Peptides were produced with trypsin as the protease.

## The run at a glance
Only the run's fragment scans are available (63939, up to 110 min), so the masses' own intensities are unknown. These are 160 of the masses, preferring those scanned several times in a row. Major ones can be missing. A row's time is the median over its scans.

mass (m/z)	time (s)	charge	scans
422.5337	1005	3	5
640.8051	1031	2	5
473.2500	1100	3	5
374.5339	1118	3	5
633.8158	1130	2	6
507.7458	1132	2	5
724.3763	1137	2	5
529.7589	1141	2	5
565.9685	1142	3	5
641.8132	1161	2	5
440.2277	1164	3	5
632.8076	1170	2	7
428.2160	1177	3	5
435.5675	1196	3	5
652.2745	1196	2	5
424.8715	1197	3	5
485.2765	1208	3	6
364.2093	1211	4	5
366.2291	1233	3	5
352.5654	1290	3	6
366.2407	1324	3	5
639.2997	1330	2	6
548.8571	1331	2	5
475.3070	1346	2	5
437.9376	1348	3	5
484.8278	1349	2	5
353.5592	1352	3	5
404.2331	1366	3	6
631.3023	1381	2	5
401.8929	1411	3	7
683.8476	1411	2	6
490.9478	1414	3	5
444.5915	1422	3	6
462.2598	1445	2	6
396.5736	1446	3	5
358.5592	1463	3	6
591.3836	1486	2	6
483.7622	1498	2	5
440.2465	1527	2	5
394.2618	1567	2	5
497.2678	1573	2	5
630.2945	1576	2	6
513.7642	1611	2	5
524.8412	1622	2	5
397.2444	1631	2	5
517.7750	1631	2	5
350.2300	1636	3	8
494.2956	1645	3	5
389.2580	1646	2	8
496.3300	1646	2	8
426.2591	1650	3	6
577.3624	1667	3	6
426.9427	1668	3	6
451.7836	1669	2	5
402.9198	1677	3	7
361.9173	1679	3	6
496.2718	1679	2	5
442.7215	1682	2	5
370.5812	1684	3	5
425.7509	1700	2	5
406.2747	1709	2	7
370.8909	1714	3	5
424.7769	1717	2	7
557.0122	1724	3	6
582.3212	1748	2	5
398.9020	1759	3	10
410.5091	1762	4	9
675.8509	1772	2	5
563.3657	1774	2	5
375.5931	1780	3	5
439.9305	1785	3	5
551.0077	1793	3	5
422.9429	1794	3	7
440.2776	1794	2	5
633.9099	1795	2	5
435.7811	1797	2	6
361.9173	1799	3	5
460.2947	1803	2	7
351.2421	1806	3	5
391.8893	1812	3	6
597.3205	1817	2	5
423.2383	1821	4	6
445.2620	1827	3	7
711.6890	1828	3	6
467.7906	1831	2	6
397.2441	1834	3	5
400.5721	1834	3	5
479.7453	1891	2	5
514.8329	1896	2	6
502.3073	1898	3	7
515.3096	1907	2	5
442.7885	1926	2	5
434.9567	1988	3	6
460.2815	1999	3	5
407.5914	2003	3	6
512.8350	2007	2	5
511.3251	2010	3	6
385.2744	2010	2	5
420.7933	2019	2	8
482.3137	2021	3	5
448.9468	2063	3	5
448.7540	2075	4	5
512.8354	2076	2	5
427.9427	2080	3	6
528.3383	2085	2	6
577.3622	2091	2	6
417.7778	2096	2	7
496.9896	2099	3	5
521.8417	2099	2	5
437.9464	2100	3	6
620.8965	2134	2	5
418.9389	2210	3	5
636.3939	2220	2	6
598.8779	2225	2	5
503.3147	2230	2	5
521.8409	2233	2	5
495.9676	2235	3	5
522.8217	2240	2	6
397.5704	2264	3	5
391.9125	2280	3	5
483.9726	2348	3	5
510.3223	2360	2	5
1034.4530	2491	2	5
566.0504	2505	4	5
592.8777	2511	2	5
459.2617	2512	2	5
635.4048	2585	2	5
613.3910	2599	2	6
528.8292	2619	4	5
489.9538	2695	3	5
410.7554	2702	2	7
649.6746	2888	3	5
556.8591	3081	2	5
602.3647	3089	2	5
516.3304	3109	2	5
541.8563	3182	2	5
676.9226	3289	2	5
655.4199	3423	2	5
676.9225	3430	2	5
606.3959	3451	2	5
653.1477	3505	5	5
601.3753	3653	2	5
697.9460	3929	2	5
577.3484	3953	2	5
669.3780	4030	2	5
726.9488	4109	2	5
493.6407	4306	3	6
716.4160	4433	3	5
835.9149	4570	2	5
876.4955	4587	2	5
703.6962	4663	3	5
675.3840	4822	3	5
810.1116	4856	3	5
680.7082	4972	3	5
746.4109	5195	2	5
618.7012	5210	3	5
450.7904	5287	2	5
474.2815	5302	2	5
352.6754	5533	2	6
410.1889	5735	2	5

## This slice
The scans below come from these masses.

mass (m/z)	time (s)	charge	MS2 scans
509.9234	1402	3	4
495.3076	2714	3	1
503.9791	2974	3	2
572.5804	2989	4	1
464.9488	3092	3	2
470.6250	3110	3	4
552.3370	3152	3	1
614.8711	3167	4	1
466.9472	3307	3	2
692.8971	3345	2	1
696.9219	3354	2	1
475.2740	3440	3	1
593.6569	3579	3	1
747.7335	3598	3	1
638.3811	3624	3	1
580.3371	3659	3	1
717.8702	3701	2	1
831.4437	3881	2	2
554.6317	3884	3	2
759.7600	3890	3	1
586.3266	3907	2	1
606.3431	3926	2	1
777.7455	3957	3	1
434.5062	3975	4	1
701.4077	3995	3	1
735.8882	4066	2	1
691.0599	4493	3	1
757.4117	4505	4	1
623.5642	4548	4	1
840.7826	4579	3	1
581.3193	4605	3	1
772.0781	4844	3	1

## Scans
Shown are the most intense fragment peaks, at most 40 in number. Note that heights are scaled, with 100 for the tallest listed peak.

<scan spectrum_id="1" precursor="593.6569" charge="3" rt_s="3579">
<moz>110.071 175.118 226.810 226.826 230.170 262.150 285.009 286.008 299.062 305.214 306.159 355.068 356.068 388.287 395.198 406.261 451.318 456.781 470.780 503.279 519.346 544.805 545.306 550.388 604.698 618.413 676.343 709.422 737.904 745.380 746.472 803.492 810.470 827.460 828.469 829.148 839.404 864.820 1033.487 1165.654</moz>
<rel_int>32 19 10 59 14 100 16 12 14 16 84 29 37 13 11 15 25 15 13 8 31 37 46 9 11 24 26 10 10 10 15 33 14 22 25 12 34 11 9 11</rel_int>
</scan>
Marked peaks: 175.12 [y1], 306.16 [y2], 676.34 [y6], 839.40 [y7], 1033.49 [y9], 406.26 [b1], 519.35 [b2], 618.41 [b3], 746.47 [b4], 803.49 [b5], 470.78 [b6(2+)], 110.07 [immonium H], 305.21 [intact tag]
Peptide candidates:
  [+304.2071]-TLVQGHYAALDMR - 99%

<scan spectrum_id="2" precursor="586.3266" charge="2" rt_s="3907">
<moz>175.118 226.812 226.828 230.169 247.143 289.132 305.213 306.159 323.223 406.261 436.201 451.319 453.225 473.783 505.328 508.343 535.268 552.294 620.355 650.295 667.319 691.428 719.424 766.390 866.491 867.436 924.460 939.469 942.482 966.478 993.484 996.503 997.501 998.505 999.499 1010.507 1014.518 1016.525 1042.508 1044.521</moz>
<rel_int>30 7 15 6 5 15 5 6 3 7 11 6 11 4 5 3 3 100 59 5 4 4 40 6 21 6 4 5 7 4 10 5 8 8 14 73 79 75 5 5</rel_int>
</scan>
Marked peaks: 175.12 [y1], 306.16 [y2], 453.23 [y3], 552.29 [y4], 667.32 [y5], 766.39 [y6], 406.26 [b1], 505.33 [b2], 620.36 [b3], 719.42 [b4], 866.49 [b5], 289.13 [y2-NH3], 436.20 [y3-NH3], 535.27 [y4-NH3], 650.30 [y5-NH3], 691.43 [a4], 247.14 [int(VF)], 305.21 [intact tag]
Peptide candidates:
  [+304.2071]-TVDVFMR - 99%

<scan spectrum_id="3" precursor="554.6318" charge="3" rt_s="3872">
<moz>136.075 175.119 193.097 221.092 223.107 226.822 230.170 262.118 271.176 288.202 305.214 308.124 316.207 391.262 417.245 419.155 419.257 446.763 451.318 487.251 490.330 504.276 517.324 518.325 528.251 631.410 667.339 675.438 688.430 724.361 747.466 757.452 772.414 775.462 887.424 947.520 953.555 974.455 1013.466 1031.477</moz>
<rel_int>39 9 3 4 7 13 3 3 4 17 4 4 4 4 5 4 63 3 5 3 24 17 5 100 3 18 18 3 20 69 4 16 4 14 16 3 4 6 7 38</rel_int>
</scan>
Marked peaks: 175.12 [y1], 288.20 [y2], 417.25 [y3], 504.28 [y4], 667.34 [y5], 724.36 [y6], 887.42 [y7], 974.46 [y8], 1031.48 [y9], 419.26 [b1], 518.33 [b2], 631.41 [b3], 688.43 [b4], 775.46 [b5], 271.18 [y2-NH3], 487.25 [y4-NH3], 1013.47 [y9-H2O], 757.45 [b5-H2O], 391.26 [a1], 490.33 [a2], 747.47 [a5], 193.10 [int(YG-CO)], 221.09 [int(YG)], 308.12 [int(GSY)], 136.08 [immonium Y], 305.21 [intact tag]
Peptide candidates:
  [+304.2071]-NVLGSYGYSEIR - 99%

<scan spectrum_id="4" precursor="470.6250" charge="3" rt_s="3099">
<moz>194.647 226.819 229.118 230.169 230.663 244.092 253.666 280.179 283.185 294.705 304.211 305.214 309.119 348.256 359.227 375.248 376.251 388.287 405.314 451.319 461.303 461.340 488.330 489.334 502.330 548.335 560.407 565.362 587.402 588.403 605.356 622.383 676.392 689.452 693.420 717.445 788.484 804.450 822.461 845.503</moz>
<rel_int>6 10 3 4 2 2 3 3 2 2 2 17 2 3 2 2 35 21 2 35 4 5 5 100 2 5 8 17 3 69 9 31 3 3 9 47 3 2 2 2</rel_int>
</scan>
Marked peaks: 451.32 [y1], 565.36 [y2], 283.19 [y2(2+)], 622.38 [y3], 693.42 [y4], 822.46 [y5], 376.25 [b1], 489.33 [b2], 588.40 [b3], 717.45 [b4], 788.48 [b5], 845.50 [b6], 548.34 [y2-NH3], 605.36 [y3-NH3], 676.39 [y4-NH3], 804.45 [y5-H2O], 348.26 [a1], 461.34 [a2], 560.41 [a3], 689.45 [a4], 229.12 [int(VE)], 305.21 [intact tag]
Peptide candidates:
  [+304.2071]-ALVEAGNK[+304.2071] - 99%

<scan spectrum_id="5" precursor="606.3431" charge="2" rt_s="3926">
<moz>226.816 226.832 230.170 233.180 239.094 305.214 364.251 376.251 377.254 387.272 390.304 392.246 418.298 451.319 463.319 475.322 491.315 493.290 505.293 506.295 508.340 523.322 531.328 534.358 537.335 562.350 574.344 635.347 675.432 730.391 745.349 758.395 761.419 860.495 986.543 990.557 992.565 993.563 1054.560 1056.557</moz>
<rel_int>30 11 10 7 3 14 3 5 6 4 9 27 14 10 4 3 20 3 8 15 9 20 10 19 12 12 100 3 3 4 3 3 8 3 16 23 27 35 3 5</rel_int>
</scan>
Marked peaks: 387.27 [y3], 418.30 [b1], 730.39 [y6-CH4SO], 531.33 [b2-H2O], 761.42 [b4-CH4SO], 390.30 [a1], 574.34 [precursor-CH4SO(2+)], 305.21 [intact tag]
Peptide candidates:
  [+304.2071]-IMM[+15.9949]EVIR - 60%
  [+304.2071]-IM[+15.9949]MEVIR - 30%
These differ only in where the modification sits.

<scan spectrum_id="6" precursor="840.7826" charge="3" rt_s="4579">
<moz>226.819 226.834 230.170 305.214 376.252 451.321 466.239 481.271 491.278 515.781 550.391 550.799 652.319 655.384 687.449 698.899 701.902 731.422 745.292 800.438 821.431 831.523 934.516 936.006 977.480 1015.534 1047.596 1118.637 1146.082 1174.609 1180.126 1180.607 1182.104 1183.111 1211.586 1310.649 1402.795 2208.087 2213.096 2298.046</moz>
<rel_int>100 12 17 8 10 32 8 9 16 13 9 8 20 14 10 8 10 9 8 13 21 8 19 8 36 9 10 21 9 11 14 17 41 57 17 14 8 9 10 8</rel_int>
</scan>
Marked peaks: 466.24 [y4], 652.32 [y5], 977.48 [y8], 1211.59 [y10], 1310.65 [y11], 1015.53 [y15(2+)], 376.25 [b1], 491.28 [b2], 655.38 [b7(2+)], 698.90 [b8(2+)], 305.21 [intact tag]
Peptide candidates:
  [+304.2071]-ADETGK[+304.2071]VSFPVEWGAYR - 99%
Probable co-eluting peptide: [+304.2071]-AQTTDIIAPTAGIEFHVK[+304.2071]/3 at m/z 840.81, with 451.32 [y1], 550.39 [y2], 687.45 [y3], 821.43 [b5], 934.52 [b6], 1047.60 [b7], 1118.64 [b8], 1402.80 [y10]

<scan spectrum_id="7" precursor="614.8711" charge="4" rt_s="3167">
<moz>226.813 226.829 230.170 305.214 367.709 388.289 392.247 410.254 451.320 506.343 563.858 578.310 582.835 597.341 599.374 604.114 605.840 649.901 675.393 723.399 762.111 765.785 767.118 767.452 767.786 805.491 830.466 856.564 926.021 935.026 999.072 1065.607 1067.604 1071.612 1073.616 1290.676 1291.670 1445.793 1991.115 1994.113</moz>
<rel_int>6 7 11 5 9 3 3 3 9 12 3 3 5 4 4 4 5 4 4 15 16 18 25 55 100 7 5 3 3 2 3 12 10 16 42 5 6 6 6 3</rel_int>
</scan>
Marked peaks: 451.32 [y1], 506.34 [y3(2+)], 563.86 [y4(2+)], 599.37 [y5(2+)], 649.90 [y6(2+)], 805.49 [y9(2+)], 392.25 [b1], 578.31 [b3], 367.71 [b4(2+)], 1445.79 [b11], 723.40 [b11(2+)], 830.47 [b5-NH3], 305.21 [intact tag]
Peptide candidates:
  [+304.2071]-SGERLPTLTADQK[+304.2071]K[+304.2071] - 99%

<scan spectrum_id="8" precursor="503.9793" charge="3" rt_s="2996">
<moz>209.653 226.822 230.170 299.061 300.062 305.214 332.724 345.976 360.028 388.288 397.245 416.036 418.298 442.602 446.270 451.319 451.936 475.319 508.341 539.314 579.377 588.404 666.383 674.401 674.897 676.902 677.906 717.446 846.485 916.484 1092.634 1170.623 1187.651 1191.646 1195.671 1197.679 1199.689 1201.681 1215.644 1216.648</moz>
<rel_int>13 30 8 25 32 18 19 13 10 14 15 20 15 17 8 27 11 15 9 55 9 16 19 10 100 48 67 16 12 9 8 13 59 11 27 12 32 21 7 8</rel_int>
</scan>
Marked peaks: 451.32 [y1], 332.72 [y3(2+)], 397.25 [y4(2+)], 1092.63 [y7], 418.30 [b1], 475.32 [b2], 588.40 [b3], 717.45 [b4], 846.49 [b5], 305.21 [intact tag]
Peptide candidates:
  [+304.2071]-LGLEEGRK[+304.2071] - 99%

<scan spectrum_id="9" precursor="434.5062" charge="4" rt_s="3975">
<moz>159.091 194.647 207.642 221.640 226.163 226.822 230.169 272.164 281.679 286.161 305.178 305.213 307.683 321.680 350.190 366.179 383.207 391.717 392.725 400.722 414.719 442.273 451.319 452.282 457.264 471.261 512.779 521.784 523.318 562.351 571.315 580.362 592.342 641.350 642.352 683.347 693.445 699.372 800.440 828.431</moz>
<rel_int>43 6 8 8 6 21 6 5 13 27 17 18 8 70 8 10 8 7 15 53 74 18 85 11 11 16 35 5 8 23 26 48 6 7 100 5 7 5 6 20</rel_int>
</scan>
Marked peaks: 451.32 [y1], 226.16 [y1(2+)], 580.36 [y2], 693.45 [y3], 442.27 [b1], 221.64 [b1(2+)], 571.32 [b2], 286.16 [b2(2+)], 642.35 [b3], 321.68 [b3(2+)], 828.43 [b4], 414.72 [b4(2+)], 471.26 [b5(2+)], 521.78 [b6(2+)], 562.35 [y2-H2O], 281.68 [y2-H2O(2+)], 512.78 [b6-H2O(2+)], 800.44 [a4], 457.26 [int(ITLE)], 159.09 [immonium W], 305.21 [intact tag]
Peptide candidates:
  [+304.2071]-HEAWITLEK[+304.2071] - 99%

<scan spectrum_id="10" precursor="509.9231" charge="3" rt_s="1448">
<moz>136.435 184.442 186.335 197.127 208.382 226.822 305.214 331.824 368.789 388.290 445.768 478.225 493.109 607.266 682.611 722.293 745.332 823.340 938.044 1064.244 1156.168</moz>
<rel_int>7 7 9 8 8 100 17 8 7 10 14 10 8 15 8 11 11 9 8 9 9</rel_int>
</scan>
Marked peaks: no assignments
Peptide candidates: unassigned

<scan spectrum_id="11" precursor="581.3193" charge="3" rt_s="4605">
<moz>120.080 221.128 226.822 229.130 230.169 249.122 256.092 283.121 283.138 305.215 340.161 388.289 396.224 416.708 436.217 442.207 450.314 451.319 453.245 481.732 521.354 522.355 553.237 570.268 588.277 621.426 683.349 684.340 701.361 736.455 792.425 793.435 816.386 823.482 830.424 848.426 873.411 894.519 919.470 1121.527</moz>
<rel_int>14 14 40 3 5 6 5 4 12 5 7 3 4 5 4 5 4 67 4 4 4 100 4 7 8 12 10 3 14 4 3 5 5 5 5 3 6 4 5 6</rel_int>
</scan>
Marked peaks: 451.32 [y1], 522.36 [y2], 621.43 [y3], 736.46 [y4], 823.48 [y5], 894.52 [y6], 249.12 [b2], 588.28 [b6], 701.36 [b7], 848.43 [b8], 919.47 [b9], 1121.53 [b11], 442.21 [b5-H2O], 570.27 [b6-H2O], 683.35 [b7-H2O], 684.34 [b7-NH3], 830.42 [b8-H2O], 221.13 [a2], 283.14 [int(PGQ)], 340.16 [int(GPGQ)], 396.22 [int(PGQL)], 120.08 [immonium F], 305.22 [intact tag]
Peptide candidates:
  TFGPGQLFASDVAK[+304.2071] - 99%

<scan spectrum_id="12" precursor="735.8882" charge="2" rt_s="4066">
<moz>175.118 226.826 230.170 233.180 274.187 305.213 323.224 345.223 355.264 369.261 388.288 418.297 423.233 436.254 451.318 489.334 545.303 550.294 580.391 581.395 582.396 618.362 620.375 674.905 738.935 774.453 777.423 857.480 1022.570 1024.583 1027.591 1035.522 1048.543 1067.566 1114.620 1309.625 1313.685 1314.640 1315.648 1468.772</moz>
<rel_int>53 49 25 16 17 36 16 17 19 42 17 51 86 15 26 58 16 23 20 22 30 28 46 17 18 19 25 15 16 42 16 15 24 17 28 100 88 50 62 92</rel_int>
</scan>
Marked peaks: 175.12 [y1], 423.23 [y3], 1035.52 [y9], 436.25 [b1], 550.29 [b2], 777.42 [b4], 1048.54 [b7], 305.21 [intact tag]
Peptide candidates:
  [+304.2071]-MNLNVGDTFR - 99%

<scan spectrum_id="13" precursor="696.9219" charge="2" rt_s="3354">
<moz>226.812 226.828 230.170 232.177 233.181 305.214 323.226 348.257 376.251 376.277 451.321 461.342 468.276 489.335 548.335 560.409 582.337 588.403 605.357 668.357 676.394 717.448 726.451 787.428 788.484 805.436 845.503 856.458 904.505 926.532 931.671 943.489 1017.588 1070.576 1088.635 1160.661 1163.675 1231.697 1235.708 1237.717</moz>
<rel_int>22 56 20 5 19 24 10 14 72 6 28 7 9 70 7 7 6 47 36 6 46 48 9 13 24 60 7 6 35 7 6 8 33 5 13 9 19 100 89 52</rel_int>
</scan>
Compared with scan 4, this peptide measures about 17.02 Da lighter. The peaks in common include that scan's b1, b2, b3, b4, b5, b6 and y1. Moved by the same mass: that scan's y2 to 548.34, y3 to 605.36, y4 to 676.39, y5 to 805.44.
Marked peaks: 451.32 [y1], 548.34 [y2], 605.36 [y3], 676.39 [y4], 805.44 [y5], 904.51 [y6], 1017.59 [y7], 376.25 [b1], 489.34 [b2], 588.40 [b3], 717.45 [b4], 788.48 [b5], 845.50 [b6], 787.43 [y5-H2O], 348.26 [a1], 461.34 [a2], 560.41 [a3], 305.21 [intact tag]
Peptide candidates:
  [+304.2071]-ALVEAGN[-17.0265]K[+304.2071] - 90%

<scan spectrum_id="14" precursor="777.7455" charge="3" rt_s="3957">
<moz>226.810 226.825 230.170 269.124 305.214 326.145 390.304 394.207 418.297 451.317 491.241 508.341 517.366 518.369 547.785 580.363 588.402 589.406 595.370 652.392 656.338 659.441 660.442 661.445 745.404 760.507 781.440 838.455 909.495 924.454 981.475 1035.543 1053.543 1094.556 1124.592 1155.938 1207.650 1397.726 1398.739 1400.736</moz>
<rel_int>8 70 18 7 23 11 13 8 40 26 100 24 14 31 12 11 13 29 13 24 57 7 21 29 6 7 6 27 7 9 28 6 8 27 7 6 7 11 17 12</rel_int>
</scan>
Marked peaks: 451.32 [y1], 508.34 [y2], 595.37 [y3], 652.39 [y4], 781.44 [y5], 838.46 [y6], 909.50 [y7], 1053.54 [y9], 1124.59 [y10], 656.34 [b3], 924.45 [b6], 981.48 [b7], 1094.56 [b8], 1207.65 [b9], 1035.54 [y9-H2O], 269.12 [int(PGN)], 326.15 [int(PGNG)], 305.21 [intact tag]
Peptide candidates:
  [+304.2071]-GYMPGNGLIAGSAGEGSGK[+304.2071] - 99%

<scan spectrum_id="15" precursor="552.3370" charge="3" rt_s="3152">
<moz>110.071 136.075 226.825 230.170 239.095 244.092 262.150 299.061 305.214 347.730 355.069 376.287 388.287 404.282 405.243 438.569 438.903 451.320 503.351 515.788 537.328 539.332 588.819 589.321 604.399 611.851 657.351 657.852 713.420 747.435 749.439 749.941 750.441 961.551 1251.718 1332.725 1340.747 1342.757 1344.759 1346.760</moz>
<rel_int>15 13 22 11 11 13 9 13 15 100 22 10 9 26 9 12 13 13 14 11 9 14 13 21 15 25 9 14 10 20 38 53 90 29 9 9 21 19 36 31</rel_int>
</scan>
Marked peaks: 451.32 [y1], 347.73 [y3(2+)], 405.24 [y4(2+)], 1251.72 [y8], 404.28 [b1], 503.35 [b2], 604.40 [b3], 961.55 [b6], 376.29 [a1], 305.21 [intact tag]
Peptide candidates:
  [+304.2071]-VVTLEDSRK[+304.2071] - 99%

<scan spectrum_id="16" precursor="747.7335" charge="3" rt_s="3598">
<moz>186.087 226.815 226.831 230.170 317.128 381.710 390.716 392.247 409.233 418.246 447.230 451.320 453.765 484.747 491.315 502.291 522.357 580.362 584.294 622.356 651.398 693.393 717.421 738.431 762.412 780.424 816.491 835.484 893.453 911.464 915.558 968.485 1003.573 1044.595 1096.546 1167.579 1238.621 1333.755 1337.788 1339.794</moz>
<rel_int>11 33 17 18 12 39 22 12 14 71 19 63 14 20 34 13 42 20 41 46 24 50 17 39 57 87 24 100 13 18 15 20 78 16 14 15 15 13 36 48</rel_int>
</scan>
Marked peaks: 451.32 [y1], 522.36 [y2], 651.40 [y3], 738.43 [y4], 835.48 [y5], 418.25 [y5(2+)], 453.77 [y6(2+)], 1003.57 [y7], 502.29 [y7(2+)], 584.29 [y15(3+)], 392.25 [b1], 491.32 [b2], 622.36 [b3], 693.39 [b4], 780.42 [b5], 911.46 [b6], 968.49 [b7], 1096.55 [b8], 1167.58 [b9], 1238.62 [b10], 762.41 [b5-H2O], 893.45 [b6-H2O], 186.09 [int(GQ)], 317.13 [int(MGQ)]
Peptide candidates:
  [+304.2071]-SVMASMGQAAPAPSEAK[+304.2071] - 99%
Probable co-eluting peptide: [+304.2071]-GGLANVVEK[+304.2071]/2 at m/z 747.96, with 580.36 [y2], 717.42 [b5], 816.49 [b6], 915.56 [b7], 1044.60 [b8]

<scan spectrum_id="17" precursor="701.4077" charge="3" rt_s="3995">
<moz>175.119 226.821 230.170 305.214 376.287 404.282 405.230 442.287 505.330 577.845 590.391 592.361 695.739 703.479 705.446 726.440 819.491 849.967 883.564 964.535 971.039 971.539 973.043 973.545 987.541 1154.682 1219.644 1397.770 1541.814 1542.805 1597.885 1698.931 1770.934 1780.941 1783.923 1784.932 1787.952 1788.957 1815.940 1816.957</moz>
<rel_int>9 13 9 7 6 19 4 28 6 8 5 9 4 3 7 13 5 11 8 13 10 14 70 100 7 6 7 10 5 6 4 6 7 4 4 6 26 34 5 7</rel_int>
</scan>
Marked peaks: 175.12 [y1], 883.56 [y4], 442.29 [y4(2+)], 1154.68 [y7], 577.85 [y7(2+)], 1397.77 [y9], 1597.89 [y11], 1698.93 [y12], 849.97 [y12(2+)], 404.28 [b1], 505.33 [b2], 592.36 [b3], 705.45 [b4], 819.49 [b5], 1219.64 [b9], 590.39 [y2-NH3], 703.48 [y3-NH3], 987.54 [b7-H2O], 376.29 [a1], 305.21 [intact tag]
Peptide candidates:
  [+304.2071]-VTSINEGVDYLK[+304.2071]R - 99%

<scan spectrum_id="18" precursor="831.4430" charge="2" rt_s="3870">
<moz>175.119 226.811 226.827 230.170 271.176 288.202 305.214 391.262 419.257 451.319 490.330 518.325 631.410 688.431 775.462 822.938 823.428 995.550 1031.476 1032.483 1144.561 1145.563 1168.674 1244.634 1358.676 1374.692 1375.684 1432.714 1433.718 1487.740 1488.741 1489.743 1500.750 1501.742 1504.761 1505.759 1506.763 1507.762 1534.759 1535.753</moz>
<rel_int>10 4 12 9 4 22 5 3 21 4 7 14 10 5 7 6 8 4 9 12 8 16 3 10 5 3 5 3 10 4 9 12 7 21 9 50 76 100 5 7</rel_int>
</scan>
The same neutral mass as scan 3, at another charge and at about the same time. The peaks in common include that scan's b1, b2, b3, b4, b5, y1, y2 and y9.
Marked peaks: 175.12 [y1], 288.20 [y2], 1031.48 [y9], 1144.56 [y10], 419.26 [b1], 518.33 [b2], 631.41 [b3], 688.43 [b4], 775.46 [b5], 995.55 [b7], 1374.69 [b10], 271.18 [y2-NH3], 391.26 [a1], 490.33 [a2], 822.94 [precursor-NH3(2+)], 305.21 [intact tag], 1375.68 [b10+i]
Peptide candidates:
  [+304.2071]-NVLGSYGYSEIR - 99%

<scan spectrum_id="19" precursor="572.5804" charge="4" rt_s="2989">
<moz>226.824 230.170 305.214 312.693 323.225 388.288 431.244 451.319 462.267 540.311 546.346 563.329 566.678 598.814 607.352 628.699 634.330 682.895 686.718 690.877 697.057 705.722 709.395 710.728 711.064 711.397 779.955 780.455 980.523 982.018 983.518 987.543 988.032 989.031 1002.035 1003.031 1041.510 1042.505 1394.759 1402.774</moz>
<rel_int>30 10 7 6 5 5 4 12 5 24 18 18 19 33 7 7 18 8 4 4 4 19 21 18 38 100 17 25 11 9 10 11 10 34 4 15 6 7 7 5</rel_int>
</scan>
Marked peaks: 546.35 [y7(2+)], 682.90 [y10(2+)], 607.35 [y14(3+)], 312.69 [b2(2+)], 462.27 [b5(2+)], 598.81 [b8(2+)], 634.33 [b9(2+)], 690.88 [b10(2+)], 628.70 [b12(3+)], 305.21 [intact tag]
Peptide candidates:
  [+304.2071]-YRLGETGDAIAK[+304.2071]QTR - 99%

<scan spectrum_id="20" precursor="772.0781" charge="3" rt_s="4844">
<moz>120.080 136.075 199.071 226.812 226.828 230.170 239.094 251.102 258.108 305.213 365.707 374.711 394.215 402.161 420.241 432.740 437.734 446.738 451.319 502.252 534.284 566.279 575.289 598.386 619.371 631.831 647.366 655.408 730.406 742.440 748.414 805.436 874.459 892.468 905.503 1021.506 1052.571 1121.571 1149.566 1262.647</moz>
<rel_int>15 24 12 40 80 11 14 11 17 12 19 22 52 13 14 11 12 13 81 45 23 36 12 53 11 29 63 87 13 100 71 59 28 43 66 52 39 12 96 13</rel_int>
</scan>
Marked peaks: 451.32 [y1], 598.39 [y2], 655.41 [y3], 742.44 [y4], 905.50 [y5], 1052.57 [y6], 420.24 [b1], 534.28 [b2], 647.37 [b3], 748.41 [b4], 805.44 [b5], 892.47 [b6], 1021.51 [b7], 1149.57 [b8], 1262.65 [b9], 730.41 [b4-H2O], 874.46 [b6-H2O], 619.37 [a3], 1121.57 [a8], 251.10 [int(YS)], 258.11 [int(EQ)], 402.16 [int(GSEQ)], 120.08 [immonium F], 136.08 [immonium Y], 305.21 [intact tag]
Peptide candidates:
  [+304.2071]-DNLTGSEQIFYSGFK[+304.2071] - 99%

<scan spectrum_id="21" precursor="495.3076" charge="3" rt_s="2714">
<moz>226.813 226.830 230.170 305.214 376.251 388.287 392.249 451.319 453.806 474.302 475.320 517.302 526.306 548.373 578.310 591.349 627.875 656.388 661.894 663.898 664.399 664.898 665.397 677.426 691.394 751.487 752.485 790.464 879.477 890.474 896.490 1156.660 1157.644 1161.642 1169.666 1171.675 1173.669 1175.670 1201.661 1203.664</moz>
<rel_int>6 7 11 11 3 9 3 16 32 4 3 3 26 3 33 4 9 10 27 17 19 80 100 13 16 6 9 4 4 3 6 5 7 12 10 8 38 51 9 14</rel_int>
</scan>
Marked peaks: 451.32 [y1], 453.81 [y5(2+)], 376.25 [b1], 578.31 [b3], 691.39 [b4], 790.46 [b5], 517.30 [b7(2+)], 677.43 [y3-NH3], 305.21 [intact tag]
Peptide candidates:
  [+304.2071]-ASDLVSRK[+304.2071] - 98%

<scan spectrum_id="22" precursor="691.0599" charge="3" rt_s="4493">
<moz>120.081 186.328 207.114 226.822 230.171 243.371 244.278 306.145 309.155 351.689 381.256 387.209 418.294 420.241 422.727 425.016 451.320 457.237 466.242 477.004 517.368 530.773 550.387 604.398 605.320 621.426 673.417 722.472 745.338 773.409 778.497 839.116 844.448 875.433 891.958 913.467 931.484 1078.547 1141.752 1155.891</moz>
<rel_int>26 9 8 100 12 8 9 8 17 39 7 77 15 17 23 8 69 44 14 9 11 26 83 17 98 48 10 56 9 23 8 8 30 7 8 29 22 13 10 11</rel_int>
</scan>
Marked peaks: 451.32 [y1], 550.39 [y2], 621.43 [y3], 722.47 [y4], 420.24 [b1], 605.32 [b3], 773.41 [b5], 844.45 [b6], 931.48 [b7], 1078.55 [b8], 604.40 [y3-NH3], 913.47 [b7-H2O], 306.15 [int(ASF)], 120.08 [immonium F]
Peptide candidates:
  [+304.2071]-N[+0.9840]GQPAASFASLTAVK[+304.2071] - 99%

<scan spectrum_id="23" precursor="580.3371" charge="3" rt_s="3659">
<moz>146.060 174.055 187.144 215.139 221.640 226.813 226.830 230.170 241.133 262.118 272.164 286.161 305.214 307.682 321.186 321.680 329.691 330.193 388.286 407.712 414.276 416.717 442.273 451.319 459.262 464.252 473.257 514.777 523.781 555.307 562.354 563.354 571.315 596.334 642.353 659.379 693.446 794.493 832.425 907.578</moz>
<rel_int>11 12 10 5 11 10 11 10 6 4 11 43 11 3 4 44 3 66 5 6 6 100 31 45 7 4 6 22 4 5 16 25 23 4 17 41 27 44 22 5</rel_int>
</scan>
Relative to scan 9, the neutral mass is about 3.99 Da heavier. Shared peaks include scan 9's b1, b1(2+), b2, b2(2+), b3, b3(2+), y1 and y3. Shifted by that mass, divided by the ion's charge: scan 9's b4 to 832.43, b4(2+) to 416.72, b5(2+) to 473.26, b6(2+) to 523.78.
Marked peaks: 451.32 [y1], 693.45 [y3], 794.49 [y4], 907.58 [y5], 442.27 [b1], 221.64 [b1(2+)], 571.32 [b2], 286.16 [b2(2+)], 642.35 [b3], 321.68 [b3(2+)], 832.43 [b4], 416.72 [b4(2+)], 473.26 [b5(2+)], 523.78 [b6(2+)], 562.35 [y2-H2O], 407.71 [b4-H2O(2+)], 464.25 [b5-H2O(2+)], 514.78 [b6-H2O(2+)], 414.28 [a1], 187.14 [int(IT-CO)], 215.14 [int(IT)], 262.12 [int(AW[+3.9949])], 305.21 [intact tag]
Peptide candidates:
  [+304.2071]-HEAW[+3.9949]ITLEK[+304.2071] - 90%

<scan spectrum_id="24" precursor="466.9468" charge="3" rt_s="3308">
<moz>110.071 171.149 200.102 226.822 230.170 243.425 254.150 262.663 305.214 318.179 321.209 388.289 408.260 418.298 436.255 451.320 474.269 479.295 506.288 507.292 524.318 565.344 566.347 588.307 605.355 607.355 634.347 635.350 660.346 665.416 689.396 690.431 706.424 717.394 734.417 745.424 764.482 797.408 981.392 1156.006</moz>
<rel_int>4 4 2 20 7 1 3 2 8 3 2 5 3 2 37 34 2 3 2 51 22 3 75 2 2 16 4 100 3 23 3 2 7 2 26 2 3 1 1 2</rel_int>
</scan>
Marked peaks: 451.32 [y1], 566.35 [y2], 665.42 [y3], 764.48 [y4], 436.26 [b1], 507.29 [b2], 635.35 [b3], 734.42 [b4], 717.39 [b4-NH3], 408.26 [a1], 479.30 [a2], 607.36 [a3], 706.42 [a4], 200.10 [int(AQ)], 305.21 [intact tag]
Peptide candidates:
  [+304.2071]-MAQVVDK[+304.2071] - 99%
Probable co-eluting peptide: [+304.2071]-GGVSHWLEGR/3 at m/z 467.92, with 474.27 [y4], 605.36 [b4], 660.35 [y5], 797.41 [y6]

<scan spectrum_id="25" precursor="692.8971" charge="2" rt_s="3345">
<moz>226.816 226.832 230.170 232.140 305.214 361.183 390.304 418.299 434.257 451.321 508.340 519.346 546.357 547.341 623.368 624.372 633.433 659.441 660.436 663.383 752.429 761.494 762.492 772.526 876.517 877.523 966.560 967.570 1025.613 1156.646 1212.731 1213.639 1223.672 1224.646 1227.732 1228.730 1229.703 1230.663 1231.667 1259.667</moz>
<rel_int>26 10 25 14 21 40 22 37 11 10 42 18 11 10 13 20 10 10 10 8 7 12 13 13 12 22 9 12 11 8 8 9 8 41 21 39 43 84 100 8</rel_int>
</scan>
Marked peaks: 232.14 [y2], 361.18 [y3], 418.30 [b1], 546.36 [b2], 659.44 [b3], 772.53 [b4], 390.30 [a1], 305.21 [intact tag]
Peptide candidates:
  [+304.2071]-LQLLHDEGR - 99%

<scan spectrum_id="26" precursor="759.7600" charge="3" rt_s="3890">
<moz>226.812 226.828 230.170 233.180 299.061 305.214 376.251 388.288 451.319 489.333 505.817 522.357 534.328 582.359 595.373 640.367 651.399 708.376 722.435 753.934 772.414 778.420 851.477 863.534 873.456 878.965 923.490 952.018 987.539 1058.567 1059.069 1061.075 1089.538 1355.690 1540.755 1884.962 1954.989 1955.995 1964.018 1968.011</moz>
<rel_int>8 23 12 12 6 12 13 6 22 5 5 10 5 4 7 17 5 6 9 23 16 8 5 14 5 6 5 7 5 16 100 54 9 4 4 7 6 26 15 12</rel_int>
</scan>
Marked peaks: 451.32 [y1], 522.36 [y2], 651.40 [y3], 722.44 [y4], 851.48 [y5], 1540.76 [y11], 505.82 [b3(2+)], 534.33 [b4(2+)], 640.37 [b6(2+)], 778.42 [b8(2+)], 305.21 [intact tag]
Peptide candidates:
  [+304.2071]-K[+304.2071]WSGPDFEAEAK[+304.2071] - 99%

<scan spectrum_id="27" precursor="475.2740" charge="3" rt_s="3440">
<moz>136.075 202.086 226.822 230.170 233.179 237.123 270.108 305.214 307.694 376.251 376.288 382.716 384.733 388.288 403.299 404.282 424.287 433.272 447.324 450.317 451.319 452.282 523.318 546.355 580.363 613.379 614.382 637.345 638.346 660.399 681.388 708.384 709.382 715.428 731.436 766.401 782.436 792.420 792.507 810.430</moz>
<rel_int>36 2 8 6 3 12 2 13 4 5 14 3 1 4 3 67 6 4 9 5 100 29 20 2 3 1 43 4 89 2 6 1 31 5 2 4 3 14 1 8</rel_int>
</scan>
Marked peaks: 451.32 [y1], 614.38 [y2], 307.69 [y2(2+)], 715.43 [y3], 452.28 [b1], 523.32 [b2], 638.35 [b3], 709.38 [b4], 810.43 [b5], 384.73 [y4-H2O(2+)], 792.42 [b5-H2O], 424.29 [a1], 681.39 [a4], 782.44 [a5], 136.08 [immonium Y], 305.21 [intact tag]
Peptide candidates:
  [+304.2071]-FADATYK[+304.2071] - 99%

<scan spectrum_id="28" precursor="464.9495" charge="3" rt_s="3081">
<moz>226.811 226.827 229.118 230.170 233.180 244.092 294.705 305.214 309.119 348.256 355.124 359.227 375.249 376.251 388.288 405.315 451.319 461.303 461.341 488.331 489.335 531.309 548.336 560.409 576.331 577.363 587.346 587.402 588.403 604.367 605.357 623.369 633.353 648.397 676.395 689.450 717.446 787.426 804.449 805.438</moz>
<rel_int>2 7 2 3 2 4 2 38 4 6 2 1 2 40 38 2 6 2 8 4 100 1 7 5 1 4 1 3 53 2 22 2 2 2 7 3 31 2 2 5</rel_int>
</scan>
Same neutral mass as scan 13, at another charge, but 5 min earlier. The peaks in common include that scan's b2, b3, b4, y1, y2, y3, y4 and y5.
Marked peaks: 451.32 [y1], 548.34 [y2], 605.36 [y3], 676.40 [y4], 805.44 [y5], 376.25 [b1], 489.34 [b2], 588.40 [b3], 717.45 [b4], 531.31 [y2-NH3], 587.35 [y3-H2O], 787.43 [y5-H2O], 348.26 [a1], 461.34 [a2], 560.41 [a3], 689.45 [a4], 229.12 [int(VE)], 355.12 [int(EAGN[-17.0265])], 305.21 [intact tag]
Peptide candidates:
  [+304.2071]-ALVEAGN[-17.0265]K[+304.2071] - 75%
  something else - 25%

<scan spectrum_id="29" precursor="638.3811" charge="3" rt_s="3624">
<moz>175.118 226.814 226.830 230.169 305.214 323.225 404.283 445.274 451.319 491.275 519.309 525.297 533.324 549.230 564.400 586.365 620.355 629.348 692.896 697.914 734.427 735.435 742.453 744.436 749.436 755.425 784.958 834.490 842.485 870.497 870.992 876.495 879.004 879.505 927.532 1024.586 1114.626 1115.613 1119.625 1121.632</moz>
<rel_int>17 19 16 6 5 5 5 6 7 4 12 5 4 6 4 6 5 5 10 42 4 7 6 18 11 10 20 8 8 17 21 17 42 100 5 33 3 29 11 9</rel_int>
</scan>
Marked peaks: 175.12 [y1], 586.37 [y6], 742.45 [y8], 927.53 [y10], 1024.59 [y11], 697.91 [y14(2+)], 755.43 [y15(2+)], 404.28 [b1], 519.31 [b2], 620.36 [b3], 445.27 [b5(2+)], 692.90 [b11(2+)], 749.44 [b12(2+)], 784.96 [b13(2+)], 834.49 [b14(2+)], 305.21 [intact tag]
Peptide candidates:
  [+304.2071]-VDTLRPGQGVGLAVAR - 99%

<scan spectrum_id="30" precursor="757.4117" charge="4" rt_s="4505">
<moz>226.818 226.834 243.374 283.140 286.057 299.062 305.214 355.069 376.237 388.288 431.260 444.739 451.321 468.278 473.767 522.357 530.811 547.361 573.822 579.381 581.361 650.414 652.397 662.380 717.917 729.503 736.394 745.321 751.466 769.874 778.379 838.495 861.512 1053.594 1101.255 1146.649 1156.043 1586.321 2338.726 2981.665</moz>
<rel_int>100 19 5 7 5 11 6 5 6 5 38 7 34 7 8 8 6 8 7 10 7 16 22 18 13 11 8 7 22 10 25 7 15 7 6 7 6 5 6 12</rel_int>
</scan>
Marked peaks: 451.32 [y1], 579.38 [y2], 861.51 [y5], 431.26 [y5(2+)], 1146.65 [y8], 573.82 [y8(2+)], 468.28 [b1], 581.36 [b2], 652.40 [b3], 751.47 [b4], 838.50 [b5], 1053.59 [b7], 283.14 [int(PGQ)], 305.21 [intact tag]
Peptide candidates:
  [+304.2071]-YLAVSSQSDDNALVLPSTPGQQK[+304.2071] - 90%

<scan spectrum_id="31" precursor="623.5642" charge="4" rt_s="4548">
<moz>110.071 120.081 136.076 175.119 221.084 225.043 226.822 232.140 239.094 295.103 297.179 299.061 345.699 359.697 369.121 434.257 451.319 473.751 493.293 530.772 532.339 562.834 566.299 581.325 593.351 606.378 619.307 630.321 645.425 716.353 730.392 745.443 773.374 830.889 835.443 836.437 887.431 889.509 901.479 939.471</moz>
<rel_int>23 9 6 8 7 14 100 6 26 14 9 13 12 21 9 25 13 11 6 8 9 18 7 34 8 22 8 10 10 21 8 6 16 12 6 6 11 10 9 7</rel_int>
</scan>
Marked peaks: 175.12 [y1], 593.35 [y4], 297.18 [y4(2+)], 716.35 [y11(2+)], 773.37 [y12(2+)], 830.89 [y13(2+)], 887.43 [y14(2+)], 434.26 [b1], 581.33 [b2], 359.70 [b3(2+)], 473.75 [b5(2+)], 530.77 [b6(2+)], 939.47 [y7-NH3], 619.31 [precursor-NH3(4+)], 110.07 [immonium H], 120.08 [immonium F], 136.08 [immonium Y]
Peptide candidates:
  [+304.2071]-EFHLDNPSQYFTDYVRR - 99%

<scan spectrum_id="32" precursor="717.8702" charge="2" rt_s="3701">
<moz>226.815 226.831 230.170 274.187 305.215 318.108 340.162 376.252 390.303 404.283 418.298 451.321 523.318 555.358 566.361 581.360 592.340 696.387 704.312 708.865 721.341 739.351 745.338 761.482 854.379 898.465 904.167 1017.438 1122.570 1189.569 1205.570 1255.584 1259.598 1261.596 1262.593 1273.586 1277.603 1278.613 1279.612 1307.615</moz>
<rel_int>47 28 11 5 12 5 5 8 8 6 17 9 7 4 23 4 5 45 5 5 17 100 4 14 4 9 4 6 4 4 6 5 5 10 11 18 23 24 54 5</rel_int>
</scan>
Marked peaks: 739.35 [y5], 854.38 [y6], 1017.44 [y7], 418.30 [b1], 581.36 [b2], 696.39 [b3], 898.47 [b4], 390.30 [a1], 708.87 [precursor-H2O(2+)], 305.22 [intact tag]
Peptide candidates:
  [+304.2071]-IYDW[+15.9949]YQAR - 90%

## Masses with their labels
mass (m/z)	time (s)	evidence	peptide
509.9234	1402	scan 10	no label
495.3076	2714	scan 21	[+304.2071]-ASDLVSRK[+304.2071]
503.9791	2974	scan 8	[+304.2071]-LGLEEGRK[+304.2071]
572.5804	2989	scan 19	[+304.2071]-YRLGETGDAIAK[+304.2071]QTR
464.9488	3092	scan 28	[+304.2071]-ALVEAGN[-17.0265]K[+304.2071] (uncertain)
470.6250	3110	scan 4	[+304.2071]-ALVEAGNK[+304.2071]
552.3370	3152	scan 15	[+304.2071]-VVTLEDSRK[+304.2071]
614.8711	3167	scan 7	[+304.2071]-SGERLPTLTADQK[+304.2071]K[+304.2071]
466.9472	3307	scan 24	[+304.2071]-MAQVVDK[+304.2071]
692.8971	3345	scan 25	[+304.2071]-LQLLHDEGR
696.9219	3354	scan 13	[+304.2071]-ALVEAGN[-17.0265]K[+304.2071]
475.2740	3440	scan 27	[+304.2071]-FADATYK[+304.2071]
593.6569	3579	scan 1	[+304.2071]-TLVQGHYAALDMR
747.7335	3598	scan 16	[+304.2071]-SVMASMGQAAPAPSEAK[+304.2071]
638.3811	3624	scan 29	[+304.2071]-VDTLRPGQGVGLAVAR
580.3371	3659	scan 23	[+304.2071]-HEAW[+3.9949]ITLEK[+304.2071]
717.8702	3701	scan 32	[+304.2071]-IYDW[+15.9949]YQAR
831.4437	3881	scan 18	[+304.2071]-NVLGSYGYSEIR
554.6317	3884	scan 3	[+304.2071]-NVLGSYGYSEIR
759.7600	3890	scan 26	[+304.2071]-K[+304.2071]WSGPDFEAEAK[+304.2071]
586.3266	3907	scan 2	[+304.2071]-TVDVFMR
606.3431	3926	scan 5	[+304.2071]-IMM[+15.9949]EVIR (site uncertain)
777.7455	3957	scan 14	[+304.2071]-GYMPGNGLIAGSAGEGSGK[+304.2071]
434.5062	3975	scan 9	[+304.2071]-HEAWITLEK[+304.2071]
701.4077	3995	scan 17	[+304.2071]-VTSINEGVDYLK[+304.2071]R
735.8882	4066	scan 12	[+304.2071]-MNLNVGDTFR
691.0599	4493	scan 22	[+304.2071]-N[+0.9840]GQPAASFASLTAVK[+304.2071]
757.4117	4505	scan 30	[+304.2071]-YLAVSSQSDDNALVLPSTPGQQK[+304.2071]
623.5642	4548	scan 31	[+304.2071]-EFHLDNPSQYFTDYVRR
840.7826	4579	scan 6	[+304.2071]-ADETGK[+304.2071]VSFPVEWGAYR
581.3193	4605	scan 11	TFGPGQLFASDVAK[+304.2071]
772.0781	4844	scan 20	[+304.2071]-DNLTGSEQIFYSGFK[+304.2071]